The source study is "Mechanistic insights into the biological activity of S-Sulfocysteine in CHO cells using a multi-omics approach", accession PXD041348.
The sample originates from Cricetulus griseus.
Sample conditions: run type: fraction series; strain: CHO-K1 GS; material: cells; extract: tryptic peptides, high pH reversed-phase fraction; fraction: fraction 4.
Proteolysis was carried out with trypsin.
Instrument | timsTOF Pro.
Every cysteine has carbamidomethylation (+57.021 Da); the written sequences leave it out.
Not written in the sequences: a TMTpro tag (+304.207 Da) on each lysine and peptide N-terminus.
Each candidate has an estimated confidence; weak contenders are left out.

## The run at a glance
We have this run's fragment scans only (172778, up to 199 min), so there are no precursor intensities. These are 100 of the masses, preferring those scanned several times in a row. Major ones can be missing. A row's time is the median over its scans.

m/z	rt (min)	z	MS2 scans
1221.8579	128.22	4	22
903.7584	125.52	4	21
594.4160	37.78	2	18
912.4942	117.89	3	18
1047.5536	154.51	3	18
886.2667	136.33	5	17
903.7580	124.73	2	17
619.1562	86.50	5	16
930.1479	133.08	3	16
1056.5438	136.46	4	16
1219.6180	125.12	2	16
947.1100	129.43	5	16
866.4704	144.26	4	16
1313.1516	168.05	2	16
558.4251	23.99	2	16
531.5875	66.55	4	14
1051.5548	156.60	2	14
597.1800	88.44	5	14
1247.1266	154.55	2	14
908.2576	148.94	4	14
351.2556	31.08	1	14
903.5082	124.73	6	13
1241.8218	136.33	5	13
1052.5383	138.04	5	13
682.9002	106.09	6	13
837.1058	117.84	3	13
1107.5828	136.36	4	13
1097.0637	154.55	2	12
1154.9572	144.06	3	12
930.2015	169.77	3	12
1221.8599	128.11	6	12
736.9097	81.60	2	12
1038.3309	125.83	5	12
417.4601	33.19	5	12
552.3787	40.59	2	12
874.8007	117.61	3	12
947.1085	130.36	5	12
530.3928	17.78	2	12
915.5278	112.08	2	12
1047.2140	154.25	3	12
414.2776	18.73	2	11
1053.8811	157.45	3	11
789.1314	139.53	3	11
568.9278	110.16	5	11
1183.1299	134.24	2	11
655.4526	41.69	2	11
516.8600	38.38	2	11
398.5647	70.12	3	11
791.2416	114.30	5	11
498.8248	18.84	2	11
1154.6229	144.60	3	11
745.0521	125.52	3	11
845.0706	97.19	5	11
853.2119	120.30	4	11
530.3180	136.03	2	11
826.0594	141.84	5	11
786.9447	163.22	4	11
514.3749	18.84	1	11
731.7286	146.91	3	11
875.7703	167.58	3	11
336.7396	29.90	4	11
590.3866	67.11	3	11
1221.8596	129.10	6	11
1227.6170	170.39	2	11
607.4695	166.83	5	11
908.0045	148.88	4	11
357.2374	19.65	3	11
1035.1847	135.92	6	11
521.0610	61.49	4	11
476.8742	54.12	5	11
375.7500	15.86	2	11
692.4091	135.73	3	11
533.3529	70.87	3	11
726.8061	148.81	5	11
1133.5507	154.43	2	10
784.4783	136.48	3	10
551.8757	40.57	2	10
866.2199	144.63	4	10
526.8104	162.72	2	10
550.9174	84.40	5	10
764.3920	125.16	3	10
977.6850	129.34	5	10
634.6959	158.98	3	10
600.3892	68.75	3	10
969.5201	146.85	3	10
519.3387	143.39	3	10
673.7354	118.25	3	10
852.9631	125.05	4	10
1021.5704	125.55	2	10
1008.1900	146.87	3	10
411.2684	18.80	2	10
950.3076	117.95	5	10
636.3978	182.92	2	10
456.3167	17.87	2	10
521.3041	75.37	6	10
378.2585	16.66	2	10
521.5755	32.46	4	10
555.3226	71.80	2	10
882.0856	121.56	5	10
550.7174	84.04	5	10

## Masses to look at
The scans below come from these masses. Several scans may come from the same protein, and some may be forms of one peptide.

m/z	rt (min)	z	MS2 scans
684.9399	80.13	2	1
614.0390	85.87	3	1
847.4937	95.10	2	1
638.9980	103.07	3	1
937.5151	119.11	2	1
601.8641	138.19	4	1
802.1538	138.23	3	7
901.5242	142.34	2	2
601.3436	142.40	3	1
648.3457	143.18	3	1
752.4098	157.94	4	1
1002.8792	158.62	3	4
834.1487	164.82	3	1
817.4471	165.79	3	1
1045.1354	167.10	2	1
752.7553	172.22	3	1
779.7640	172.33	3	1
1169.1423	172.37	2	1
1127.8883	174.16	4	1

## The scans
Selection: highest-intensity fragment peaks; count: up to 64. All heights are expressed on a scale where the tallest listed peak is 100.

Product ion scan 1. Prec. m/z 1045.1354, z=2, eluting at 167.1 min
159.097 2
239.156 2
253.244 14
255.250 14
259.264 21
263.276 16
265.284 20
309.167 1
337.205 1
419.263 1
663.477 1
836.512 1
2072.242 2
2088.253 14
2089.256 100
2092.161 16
Assigned peaks:
419.263 → b1
663.477 → y3
2089.256 → parent
Sequence: NPILWNVADVVIK, probability 60%
From: Dolichyl-diphosphooligosaccharide--protein glycosyltransferase subunit 2 (Rpn2, A0A9J7G620), if the peptide is right

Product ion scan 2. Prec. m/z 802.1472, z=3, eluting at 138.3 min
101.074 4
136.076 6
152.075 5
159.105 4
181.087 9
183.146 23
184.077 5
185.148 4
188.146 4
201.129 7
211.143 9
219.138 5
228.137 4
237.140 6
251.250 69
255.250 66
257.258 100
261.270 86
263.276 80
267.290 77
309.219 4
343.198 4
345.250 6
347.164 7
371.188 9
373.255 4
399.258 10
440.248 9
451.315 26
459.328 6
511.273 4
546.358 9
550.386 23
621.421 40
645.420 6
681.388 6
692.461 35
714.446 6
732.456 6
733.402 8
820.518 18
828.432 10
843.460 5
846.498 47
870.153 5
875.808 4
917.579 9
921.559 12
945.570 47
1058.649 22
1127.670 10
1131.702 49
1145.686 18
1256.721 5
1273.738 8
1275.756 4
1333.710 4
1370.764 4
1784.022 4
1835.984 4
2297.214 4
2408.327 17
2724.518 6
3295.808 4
Assigned peaks:
343.198 → internal LTQ
440.248 → internal QPLT
451.315 → y1
546.358 → b2
550.386 → y2
621.421 → y3
645.420 → b3
692.461 → y4
714.446 → b4-H2O
732.456 → b4
820.518 → y5
846.498 → b5
921.559 → y6
945.570 → b6
1058.649 → b7
1127.670 → b8-H2O
1131.702 → y8
1145.686 → b8
1256.721 → b9-NH3
1273.738 → b9
1784.022 → b14
Sequence: LQVSNVLSQPLTQAAVK, probability 99%
From: Dolichyl-diphosphooligosaccharide--protein glycosyltransferase subunit 2 (Rpn2, A0A9J7G620)

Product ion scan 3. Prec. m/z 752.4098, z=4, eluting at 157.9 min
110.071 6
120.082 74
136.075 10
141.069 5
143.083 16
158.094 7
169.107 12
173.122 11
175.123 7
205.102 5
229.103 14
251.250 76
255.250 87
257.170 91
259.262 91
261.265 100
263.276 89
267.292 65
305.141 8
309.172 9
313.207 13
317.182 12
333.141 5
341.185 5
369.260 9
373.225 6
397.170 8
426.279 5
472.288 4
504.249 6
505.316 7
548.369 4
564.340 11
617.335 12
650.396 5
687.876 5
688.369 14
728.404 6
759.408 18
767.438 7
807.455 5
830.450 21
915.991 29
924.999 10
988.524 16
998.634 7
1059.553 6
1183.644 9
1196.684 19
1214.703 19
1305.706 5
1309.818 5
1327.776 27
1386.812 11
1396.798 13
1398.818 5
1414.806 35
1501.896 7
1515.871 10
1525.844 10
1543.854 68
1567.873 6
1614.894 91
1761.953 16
Assigned peaks:
120.082 → Imm-F
158.094 → y1-NH3
309.172 → y5++
369.260 → b1++
426.279 → b2++
504.249 → y4
564.340 → b4++
617.335 → y5
688.369 → y6
759.408 → y7
830.450 → y8
915.991 → b11-H2O++
924.999 → b11++
988.524 → y10
998.634 → b3
1059.553 → y11
1196.684 → b5-H2O
1214.703 → b5
1327.776 → b6
1386.812 → a7
1396.798 → b7-H2O
1414.806 → b7
1525.844 → b8-H2O
1543.854 → b8
1614.894 → b9
1761.953 → b10
Sequence: KNFESLSEAFSVASAAAALSQNR, probability 99%
From: Dolichyl-diphosphooligosaccharide--protein glycosyltransferase subunit 2 (Rpn2, A0A9J7G620)

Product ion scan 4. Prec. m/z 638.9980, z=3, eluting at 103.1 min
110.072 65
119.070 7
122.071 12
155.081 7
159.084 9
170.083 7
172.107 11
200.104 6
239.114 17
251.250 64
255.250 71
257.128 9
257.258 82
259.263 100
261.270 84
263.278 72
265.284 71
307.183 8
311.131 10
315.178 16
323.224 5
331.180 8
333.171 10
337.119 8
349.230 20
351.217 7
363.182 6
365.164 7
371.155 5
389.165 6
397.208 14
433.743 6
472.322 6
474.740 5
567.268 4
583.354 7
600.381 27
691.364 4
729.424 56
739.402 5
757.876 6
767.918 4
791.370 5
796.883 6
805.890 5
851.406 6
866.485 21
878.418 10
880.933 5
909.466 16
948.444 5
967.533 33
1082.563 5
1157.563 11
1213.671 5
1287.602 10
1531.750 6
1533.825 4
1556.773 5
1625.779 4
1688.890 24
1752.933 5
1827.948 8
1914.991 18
Assigned peaks:
110.072 → Imm-H
433.743 → y7++
472.322 → y4
583.354 → y5-NH3
600.381 → y5
729.424 → y6
805.890 → b13-NH3++
866.485 → y7
948.444 → b7
967.533 → y8
1082.563 → y9
1914.991 → parent
Sequence: PEGSASDTHEQAILR, probability 90%
From: Dolichyl-diphosphooligosaccharide--protein glycosyltransferase subunit 2 (Rpn2, A0A9J7G620)

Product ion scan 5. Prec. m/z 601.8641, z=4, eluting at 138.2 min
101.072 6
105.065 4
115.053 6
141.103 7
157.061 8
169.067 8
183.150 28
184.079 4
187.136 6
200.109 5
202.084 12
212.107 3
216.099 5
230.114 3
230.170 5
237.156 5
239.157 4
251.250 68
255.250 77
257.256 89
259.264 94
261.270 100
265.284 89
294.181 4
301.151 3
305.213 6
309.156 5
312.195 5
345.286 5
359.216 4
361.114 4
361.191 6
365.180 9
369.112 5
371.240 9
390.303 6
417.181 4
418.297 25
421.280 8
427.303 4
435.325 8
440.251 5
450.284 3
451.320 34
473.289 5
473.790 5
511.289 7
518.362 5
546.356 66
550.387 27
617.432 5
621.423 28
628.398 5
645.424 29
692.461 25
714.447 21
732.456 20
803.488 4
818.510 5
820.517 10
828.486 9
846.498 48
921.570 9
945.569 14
The same neutral mass as scan 2, in a different charge state and at about the same time. The peaks in common include scan 2's b5, b6, y1, y2, y3, y4, y5 and y6.
Assigned peaks:
101.072 → Imm-Q
301.151 → internal VSN
305.213 → intact tag
390.303 → a1
418.297 → b1
440.251 → internal QPLT
451.320 → y1
511.289 → internal PLTQA
518.362 → a2
546.356 → b2
550.387 → y2
617.432 → a3
621.423 → y3
628.398 → b3-NH3
645.424 → b3
692.461 → y4
714.447 → b4-H2O
732.456 → b4
803.488 → y5-NH3
820.517 → y5
828.486 → b5-H2O
846.498 → b5
921.570 → y6
945.569 → b6
Sequence: LQVSNVLSQPLTQAAVK, probability 99%
From: Dolichyl-diphosphooligosaccharide--protein glycosyltransferase subunit 2 (Rpn2, A0A9J7G620)

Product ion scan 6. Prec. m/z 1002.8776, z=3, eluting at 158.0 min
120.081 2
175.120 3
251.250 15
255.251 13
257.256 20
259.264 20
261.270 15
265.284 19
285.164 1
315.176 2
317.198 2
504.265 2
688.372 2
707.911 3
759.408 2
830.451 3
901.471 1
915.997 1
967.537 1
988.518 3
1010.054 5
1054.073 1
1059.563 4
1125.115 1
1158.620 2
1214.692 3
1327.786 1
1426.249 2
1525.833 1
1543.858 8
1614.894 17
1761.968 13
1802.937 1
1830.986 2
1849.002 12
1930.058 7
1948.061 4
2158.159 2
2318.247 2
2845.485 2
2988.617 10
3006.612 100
Same neutral mass as scan 3, in a different charge state and at about the same time. Shared peaks include scan 3's b8, b9, b10, y6, y7, y8, y10 and y11.
Assigned peaks:
120.081 → Imm-F
175.120 → y1
688.372 → y6
707.911 → b7++
759.408 → y7
830.451 → y8
915.997 → b11-H2O++
988.518 → y10
1010.054 → b13++
1059.563 → y11
1158.620 → y12
1214.692 → b5
1327.786 → b6
1525.833 → b8-H2O
1543.858 → b8
1614.894 → b9
1761.968 → b10
1830.986 → b11-H2O
1849.002 → b11
1930.058 → b12-H2O
1948.061 → b12
3006.612 → parent
Sequence: KNFESLSEAFSVASAAAALSQNR, probability 99%
From: Dolichyl-diphosphooligosaccharide--protein glycosyltransferase subunit 2 (Rpn2, A0A9J7G620)

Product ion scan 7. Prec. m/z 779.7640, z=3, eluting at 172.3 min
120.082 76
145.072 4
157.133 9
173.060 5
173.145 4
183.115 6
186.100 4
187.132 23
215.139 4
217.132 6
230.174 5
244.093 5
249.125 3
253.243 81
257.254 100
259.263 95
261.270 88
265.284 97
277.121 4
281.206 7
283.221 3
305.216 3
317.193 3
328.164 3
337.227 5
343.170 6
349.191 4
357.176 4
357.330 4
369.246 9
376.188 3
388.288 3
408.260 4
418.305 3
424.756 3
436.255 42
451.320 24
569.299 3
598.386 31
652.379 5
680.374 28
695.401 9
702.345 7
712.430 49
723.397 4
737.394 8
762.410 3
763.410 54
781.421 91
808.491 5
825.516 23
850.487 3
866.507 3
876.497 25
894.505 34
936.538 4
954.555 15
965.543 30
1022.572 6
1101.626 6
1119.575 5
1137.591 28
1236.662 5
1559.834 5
Assigned peaks:
120.082 → Imm-F
215.139 → internal TL
244.093 → internal AGD
249.125 → internal FT
305.216 → intact tag
357.176 → internal ELN
376.188 → internal VFE
408.260 → a1
436.255 → b1
451.320 → y1
598.386 → y2
652.379 → a3
680.374 → b3
695.401 → y3-NH3
712.430 → y3
763.410 → b4-H2O
781.421 → b4
808.491 → y4-NH3
825.516 → y4
866.507 → a5
876.497 → b5-H2O
894.505 → b5
936.538 → y5-H2O
954.555 → y5
965.543 → b6
1022.572 → b7
1101.626 → y6
1119.575 → b8-H2O
1137.591 → b8
1236.662 → b9
Sequence: MPFTLAGDVFELNFK, probability 99%
From: Dolichyl-diphosphooligosaccharide--protein glycosyltransferase subunit 2 (Rpn2, A0A9J7G620)

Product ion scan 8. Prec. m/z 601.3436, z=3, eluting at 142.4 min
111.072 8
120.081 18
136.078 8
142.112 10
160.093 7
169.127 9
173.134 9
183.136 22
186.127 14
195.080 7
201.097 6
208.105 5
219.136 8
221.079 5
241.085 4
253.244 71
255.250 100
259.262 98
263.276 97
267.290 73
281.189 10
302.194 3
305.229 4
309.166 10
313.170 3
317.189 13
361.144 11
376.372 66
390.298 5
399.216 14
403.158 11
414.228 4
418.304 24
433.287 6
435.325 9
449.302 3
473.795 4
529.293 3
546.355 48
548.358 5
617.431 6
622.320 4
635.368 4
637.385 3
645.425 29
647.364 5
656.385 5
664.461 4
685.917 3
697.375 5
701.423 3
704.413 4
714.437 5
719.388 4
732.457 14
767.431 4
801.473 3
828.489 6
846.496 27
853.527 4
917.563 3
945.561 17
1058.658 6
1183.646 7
Against scan 2, this peptide measures about 602.41 Da lighter. Recurring here: that scan's b2, b3, b4, b5, b6 and b7. Shifted by that mass: scan 2's y8 to 529.293 (y5 here).
Assigned peaks:
390.298 → a1
414.228 → y4-H2O
418.304 → b1
529.293 → y5
546.355 → b2
617.431 → a3
645.425 → b3
714.437 → b4-H2O
732.457 → b4
828.489 → b5-H2O
846.496 → b5
945.561 → b6
1058.658 → b7
Sequence: LQVSNVLSQPLTQA, probability 90%
From: Dolichyl-diphosphooligosaccharide--protein glycosyltransferase subunit 2 (Rpn2, A0A9J7G620)

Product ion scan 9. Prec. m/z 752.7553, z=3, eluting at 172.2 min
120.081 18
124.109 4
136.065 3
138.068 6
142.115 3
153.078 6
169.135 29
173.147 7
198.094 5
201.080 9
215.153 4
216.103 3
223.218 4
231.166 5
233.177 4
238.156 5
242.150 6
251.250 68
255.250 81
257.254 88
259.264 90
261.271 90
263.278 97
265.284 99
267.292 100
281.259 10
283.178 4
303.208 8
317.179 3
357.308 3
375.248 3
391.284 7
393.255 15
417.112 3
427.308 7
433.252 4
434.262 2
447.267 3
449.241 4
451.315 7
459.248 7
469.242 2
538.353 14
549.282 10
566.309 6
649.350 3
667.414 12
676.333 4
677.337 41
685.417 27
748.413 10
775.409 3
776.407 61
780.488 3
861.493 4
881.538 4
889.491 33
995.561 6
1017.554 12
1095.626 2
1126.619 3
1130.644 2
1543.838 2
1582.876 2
Assigned peaks:
120.081 → Imm-F
434.262 → b1
451.315 → y1
538.353 → y2
549.282 → b2
649.350 → a3
667.414 → y3-H2O
677.337 → b3
685.417 → y3
748.413 → a4
776.407 → b4
780.488 → y4-H2O
861.493 → a5
881.538 → y5
889.491 → b5
1017.554 → b6
1126.619 → y7
1130.644 → b7
Sequence: EDQVIQLMNT(-h2o)IFSK, probability 80%
From: Dolichyl-diphosphooligosaccharide--protein glycosyltransferase subunit 2 (Rpn2, A0A9J7G620), if the peptide is right

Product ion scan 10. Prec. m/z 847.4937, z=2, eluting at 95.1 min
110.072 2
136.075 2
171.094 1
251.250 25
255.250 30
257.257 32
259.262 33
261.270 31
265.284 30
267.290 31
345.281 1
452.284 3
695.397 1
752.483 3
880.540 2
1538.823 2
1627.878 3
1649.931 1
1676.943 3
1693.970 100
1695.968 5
Assigned peaks:
136.075 → Imm-Y
452.284 → b1
752.483 → y4
880.540 → y5
1693.970 → parent
Sequence: FAQYQSTIK, probability 90%
From: Golgin subfamily A member 4 isoform X2 (Golga4, A0A9J7FX88)

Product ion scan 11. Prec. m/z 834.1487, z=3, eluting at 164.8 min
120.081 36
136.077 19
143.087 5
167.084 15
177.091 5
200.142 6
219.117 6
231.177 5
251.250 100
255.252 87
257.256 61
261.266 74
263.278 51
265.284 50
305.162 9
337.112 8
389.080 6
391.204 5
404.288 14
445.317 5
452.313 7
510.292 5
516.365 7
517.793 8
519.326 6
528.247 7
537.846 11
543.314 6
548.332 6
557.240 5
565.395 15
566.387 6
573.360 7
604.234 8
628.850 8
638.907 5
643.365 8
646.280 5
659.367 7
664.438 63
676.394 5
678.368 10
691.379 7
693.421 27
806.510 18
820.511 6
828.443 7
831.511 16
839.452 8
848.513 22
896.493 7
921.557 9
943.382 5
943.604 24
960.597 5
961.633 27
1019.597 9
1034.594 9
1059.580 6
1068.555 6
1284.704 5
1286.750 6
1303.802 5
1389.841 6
Assigned peaks:
120.081 → Imm-F
136.077 → Imm-Y
404.288 → b1
517.793 → y6++
548.332 → y2-NH3
664.438 → b3
676.394 → y3-NH3
678.368 → y9++
693.421 → y3
806.510 → y4
848.513 → b5
943.604 → b6-H2O
1034.594 → y6
1284.704 → y8
1303.802 → b10
Sequence: VLFPSLIAASYNNLQNK, probability 99%
From: S phase cyclin A-associated protein in the endoplasmic reticulum isoform X1 (Scaper, A0A9J7JMI6)

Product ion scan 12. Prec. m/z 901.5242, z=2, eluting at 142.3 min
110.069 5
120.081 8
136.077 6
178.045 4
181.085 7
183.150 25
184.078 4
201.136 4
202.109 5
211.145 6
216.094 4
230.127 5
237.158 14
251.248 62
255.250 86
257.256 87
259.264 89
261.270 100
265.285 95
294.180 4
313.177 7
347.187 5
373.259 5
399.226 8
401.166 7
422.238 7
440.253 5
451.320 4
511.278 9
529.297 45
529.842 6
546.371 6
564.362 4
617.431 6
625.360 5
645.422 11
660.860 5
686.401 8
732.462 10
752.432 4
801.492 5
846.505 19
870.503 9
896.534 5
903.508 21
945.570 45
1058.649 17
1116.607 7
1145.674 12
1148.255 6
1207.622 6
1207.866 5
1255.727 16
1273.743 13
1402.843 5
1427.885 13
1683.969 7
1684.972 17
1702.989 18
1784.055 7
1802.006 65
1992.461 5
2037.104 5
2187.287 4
Same neutral mass as scan 8, at another charge and at about the same time. Shared peaks include that scan's b3, b4, b5, b6, b7 and y5.
Assigned peaks:
511.278 → y5-H2O
529.297 → y5
617.431 → a3
645.422 → b3
732.462 → b4
846.505 → b5
945.570 → b6
1058.649 → b7
1145.674 → b8
1255.727 → b9-H2O
1273.743 → b9
Sequence: LQVSNVLSQPLTQA, probability 99%
From: Dolichyl-diphosphooligosaccharide--protein glycosyltransferase subunit 2 (Rpn2, A0A9J7G620)

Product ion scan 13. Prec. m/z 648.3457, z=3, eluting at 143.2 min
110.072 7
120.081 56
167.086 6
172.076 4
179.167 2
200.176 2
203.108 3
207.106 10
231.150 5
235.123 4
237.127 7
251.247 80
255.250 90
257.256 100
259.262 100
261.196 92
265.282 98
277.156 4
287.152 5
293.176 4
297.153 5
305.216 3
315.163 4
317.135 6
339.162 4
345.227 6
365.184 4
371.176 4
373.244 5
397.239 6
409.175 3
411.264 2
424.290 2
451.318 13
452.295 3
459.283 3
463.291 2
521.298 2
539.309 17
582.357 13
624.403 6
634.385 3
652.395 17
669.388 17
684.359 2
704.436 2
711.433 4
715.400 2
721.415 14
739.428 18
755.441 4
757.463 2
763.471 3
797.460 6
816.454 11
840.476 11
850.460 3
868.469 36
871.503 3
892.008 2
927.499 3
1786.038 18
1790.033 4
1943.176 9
Assigned peaks:
120.081 → Imm-F
424.290 → a1
451.318 → y1
521.298 → b2-H2O
539.309 → b2
582.357 → y2
624.403 → a3
634.385 → b3-H2O
652.395 → b3
669.388 → y3
711.433 → a4
721.415 → b4-H2O
739.428 → b4
816.454 → y4
840.476 → a5
850.460 → b5-H2O
868.469 → b5
Sequence: FSLSEMQFSMK, probability 99%
From: Golgin subfamily A member 4 isoform X2 (Golga4, A0A9J7FX88)

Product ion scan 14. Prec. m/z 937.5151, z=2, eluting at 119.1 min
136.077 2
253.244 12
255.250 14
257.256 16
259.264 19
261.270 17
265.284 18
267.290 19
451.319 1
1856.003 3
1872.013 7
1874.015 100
Assigned peaks:
136.077 → Imm-Y
451.319 → y1
1874.015 → parent
Sequence: LSSGYYDFSVK, probability 60%
From: Dolichyl-diphosphooligosaccharide--protein glycosyltransferase subunit 2 (Rpn2, A0A9J7G620), if the peptide is right

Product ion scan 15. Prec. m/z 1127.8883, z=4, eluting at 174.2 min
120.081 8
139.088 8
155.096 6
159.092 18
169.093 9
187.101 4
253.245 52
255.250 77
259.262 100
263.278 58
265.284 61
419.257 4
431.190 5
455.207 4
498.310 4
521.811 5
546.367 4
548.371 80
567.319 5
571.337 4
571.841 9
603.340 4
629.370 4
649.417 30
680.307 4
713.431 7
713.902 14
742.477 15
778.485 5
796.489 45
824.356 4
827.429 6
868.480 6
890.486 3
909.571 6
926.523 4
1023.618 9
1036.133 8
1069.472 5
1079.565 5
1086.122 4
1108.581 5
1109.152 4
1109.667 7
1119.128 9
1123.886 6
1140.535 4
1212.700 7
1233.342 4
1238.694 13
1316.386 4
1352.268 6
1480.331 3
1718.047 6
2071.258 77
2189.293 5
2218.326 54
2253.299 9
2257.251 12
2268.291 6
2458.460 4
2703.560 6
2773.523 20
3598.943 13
Assigned peaks:
120.081 → Imm-F
159.092 → Imm-W
419.257 → b1
548.371 → y2
649.417 → y3
742.477 → b4
778.485 → y4-H2O
796.489 → y4
909.571 → y5
1023.618 → y6
1036.133 → b13++
1109.667 → b14++
1212.700 → b8
1238.694 → y8
2071.258 → b13
2218.326 → b14
2773.523 → b19
Sequence: NPILWNVADVVIKFPEEEAPSTVLSQNLFTPK, probability 90%
From: Dolichyl-diphosphooligosaccharide--protein glycosyltransferase subunit 2 (Rpn2, A0A9J7G620)

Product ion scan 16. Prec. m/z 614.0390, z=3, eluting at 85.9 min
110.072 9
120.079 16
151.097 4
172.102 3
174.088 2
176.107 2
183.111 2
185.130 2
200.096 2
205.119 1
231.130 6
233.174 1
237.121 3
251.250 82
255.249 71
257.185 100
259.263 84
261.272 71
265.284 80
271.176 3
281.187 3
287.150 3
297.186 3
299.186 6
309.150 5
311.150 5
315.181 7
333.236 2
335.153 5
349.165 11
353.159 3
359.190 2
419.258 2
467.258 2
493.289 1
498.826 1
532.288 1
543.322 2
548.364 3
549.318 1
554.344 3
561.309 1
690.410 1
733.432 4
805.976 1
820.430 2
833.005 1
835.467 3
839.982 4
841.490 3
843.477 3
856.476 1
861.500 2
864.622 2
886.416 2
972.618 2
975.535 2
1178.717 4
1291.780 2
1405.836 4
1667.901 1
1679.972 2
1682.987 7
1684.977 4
Assigned peaks:
120.079 → Imm-F
271.176 → y2-NH3
532.288 → y4-NH3
549.318 → y4
554.344 → b4++
733.432 → y6
861.500 → y7
975.535 → y8
1178.717 → b5
1291.780 → b6
1405.836 → b7
Sequence: QKNQAINFLR, probability 90%
From: Charged multivesicular body protein 1B2 (LOC100755586, A0A8C2LI48)

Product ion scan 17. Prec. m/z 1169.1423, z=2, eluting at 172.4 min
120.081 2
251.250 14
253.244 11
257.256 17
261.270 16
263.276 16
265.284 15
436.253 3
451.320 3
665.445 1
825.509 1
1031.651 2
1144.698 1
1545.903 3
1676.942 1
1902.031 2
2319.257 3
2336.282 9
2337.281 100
Same neutral mass as scan 7, in a different charge state and at about the same time. Recurring here: that scan's b1, y1 and y4.
Assigned peaks:
120.081 → Imm-F
436.253 → b1
451.320 → y1
825.509 → y4
1902.031 → y14
2337.281 → parent
Sequence: MPFTLAGDVFELNFK, probability 60%
From: Dolichyl-diphosphooligosaccharide--protein glycosyltransferase subunit 2 (Rpn2, A0A9J7G620), if the peptide is right

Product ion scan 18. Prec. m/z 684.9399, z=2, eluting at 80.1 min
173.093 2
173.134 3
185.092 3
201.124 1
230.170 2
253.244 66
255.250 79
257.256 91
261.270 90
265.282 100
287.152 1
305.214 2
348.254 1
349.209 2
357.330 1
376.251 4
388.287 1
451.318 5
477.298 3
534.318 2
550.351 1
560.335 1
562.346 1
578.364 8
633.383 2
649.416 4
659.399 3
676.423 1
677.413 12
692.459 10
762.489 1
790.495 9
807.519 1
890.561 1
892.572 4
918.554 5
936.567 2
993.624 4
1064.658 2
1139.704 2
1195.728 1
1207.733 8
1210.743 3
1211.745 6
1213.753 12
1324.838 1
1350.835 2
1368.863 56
Assigned peaks:
305.214 → intact tag
348.254 → a1
376.251 → b1
451.318 → y1
477.298 → b2
550.351 → a3
560.335 → b3-H2O
562.346 → y2-NH3
649.416 → a4
659.399 → b4-H2O
676.423 → parent-NH3++
677.413 → b4
692.459 → y3
790.495 → b5
890.561 → a6
892.572 → y5
918.554 → b6
993.624 → y6
1368.863 → parent
Sequence: ATTVLQK, probability 90%
From: Dolichyl-diphosphooligosaccharide--protein glycosyltransferase subunit 2 (Rpn2, A0A9J7G620)

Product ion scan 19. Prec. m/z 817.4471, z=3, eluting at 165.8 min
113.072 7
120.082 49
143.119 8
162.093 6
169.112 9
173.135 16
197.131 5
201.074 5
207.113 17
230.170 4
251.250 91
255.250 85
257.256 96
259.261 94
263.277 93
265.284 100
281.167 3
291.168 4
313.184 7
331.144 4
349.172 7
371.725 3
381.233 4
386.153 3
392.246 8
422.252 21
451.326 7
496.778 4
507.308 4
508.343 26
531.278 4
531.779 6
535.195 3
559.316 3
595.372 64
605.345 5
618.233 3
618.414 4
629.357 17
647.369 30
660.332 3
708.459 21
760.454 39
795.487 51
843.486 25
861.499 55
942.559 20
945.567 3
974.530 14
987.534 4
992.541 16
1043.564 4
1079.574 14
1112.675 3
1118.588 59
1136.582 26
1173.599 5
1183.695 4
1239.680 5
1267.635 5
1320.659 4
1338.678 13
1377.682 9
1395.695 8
Assigned peaks:
120.082 → Imm-F
392.246 → b1
451.326 → y1
508.343 → y2
595.372 → y3
629.357 → b4-H2O
647.369 → b4
708.459 → y4
760.454 → b5
795.487 → y5
843.486 → b6-H2O
861.499 → b6
942.559 → y6
974.530 → b7-H2O
992.541 → b7
1079.574 → b8
1112.675 → y8
1118.588 → b9-H2O
1136.582 → b9
1183.695 → y9
1267.635 → b10
1320.659 → b11-H2O
1338.678 → b11
1377.682 → b12-H2O
1395.695 → b12
Sequence: SPASLTMSGMAGLFSISGK, probability 99%
From: Thioredoxin-related transmembrane protein 4 (Tmx4, A0A8C2QG11)

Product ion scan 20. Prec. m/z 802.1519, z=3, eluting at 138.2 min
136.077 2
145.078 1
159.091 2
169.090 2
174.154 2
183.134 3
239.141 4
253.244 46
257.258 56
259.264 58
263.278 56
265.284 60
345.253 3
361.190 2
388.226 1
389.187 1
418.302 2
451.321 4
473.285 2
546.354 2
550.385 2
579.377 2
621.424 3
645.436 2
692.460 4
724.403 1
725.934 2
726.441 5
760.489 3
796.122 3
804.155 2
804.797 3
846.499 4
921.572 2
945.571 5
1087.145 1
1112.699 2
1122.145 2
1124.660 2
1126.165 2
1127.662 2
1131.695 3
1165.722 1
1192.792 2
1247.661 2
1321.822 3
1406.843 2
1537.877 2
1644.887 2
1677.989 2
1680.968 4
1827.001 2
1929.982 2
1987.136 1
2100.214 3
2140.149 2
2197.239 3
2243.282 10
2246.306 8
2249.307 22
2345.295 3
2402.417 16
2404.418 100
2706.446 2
Same neutral mass as scan 5, at another charge and at about the same time. Shared peaks include that scan's b3, b5, b6, y1, y2, y3, y4 and y6.
Assigned peaks:
418.302 → b1
451.321 → y1
546.354 → b2
550.385 → y2
621.424 → y3
645.436 → b3
692.460 → y4
846.499 → b5
921.572 → y6
945.571 → b6
1127.662 → b8-H2O
1131.695 → y8
1987.136 → y16
Sequence: LQVSNVLSQPLTQAAVK, probability 90%
From: Dolichyl-diphosphooligosaccharide--protein glycosyltransferase subunit 2 (Rpn2, A0A9J7G620)

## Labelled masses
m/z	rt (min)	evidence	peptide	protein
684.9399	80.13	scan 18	ATTVLQK	Rpn2
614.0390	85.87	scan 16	QKNQAINFLR	Charged multivesicular body protein 1B2 (A0A8C2LI48)
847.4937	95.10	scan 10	FAQYQSTIK	Golga4
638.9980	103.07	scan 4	PEGSASDTHEQAILR	Rpn2
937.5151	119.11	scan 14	LSSGYYDFSVK (uncertain)	Rpn2, if the peptide is right
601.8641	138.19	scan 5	LQVSNVLSQPLTQAAVK	Rpn2
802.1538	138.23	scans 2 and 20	LQVSNVLSQPLTQAAVK	Rpn2
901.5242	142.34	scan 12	LQVSNVLSQPLTQA	Rpn2
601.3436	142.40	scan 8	LQVSNVLSQPLTQA	Rpn2
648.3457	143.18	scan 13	FSLSEMQFSMK	Golga4
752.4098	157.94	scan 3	KNFESLSEAFSVASAAAALSQNR	Rpn2
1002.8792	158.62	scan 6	KNFESLSEAFSVASAAAALSQNR	Rpn2
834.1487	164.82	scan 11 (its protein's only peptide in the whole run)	VLFPSLIAASYNNLQNK	Scaper (rests on one peptide)
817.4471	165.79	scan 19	SPASLTMSGMAGLFSISGK	Tmx4
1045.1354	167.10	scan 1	NPILWNVADVVIK (uncertain)	Rpn2, if the peptide is right
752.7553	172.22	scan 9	EDQVIQLMNT(-h2o)IFSK (uncertain)	Rpn2, if the peptide is right
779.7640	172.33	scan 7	MPFTLAGDVFELNFK	Rpn2
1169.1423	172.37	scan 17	MPFTLAGDVFELNFK (uncertain)	Rpn2, if the peptide is right
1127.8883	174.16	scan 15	NPILWNVADVVIKFPEEEAPSTVLSQNLFTPK	Rpn2

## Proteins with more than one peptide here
- Scans 2, 3, 4, 5, 6, 7, 8, 12, 15, 18 and 20: 7 peptides of Dolichyl-diphosphooligosaccharide--protein glycosyltransferase subunit 2 (Rpn2, A0A9J7G620). These scans cover residues 244-266, 275-306, 317-338 and 493-524 of its 660 residues. Scans 1, 9, 14 and 17 may belong here too.
- Scans 10 and 13: 2 peptides of Golgin subfamily A member 4 isoform X2 (Golga4, A0A9J7FX88). These scans cover residues 1499-1507 and 1810-1820 of its 2271 residues.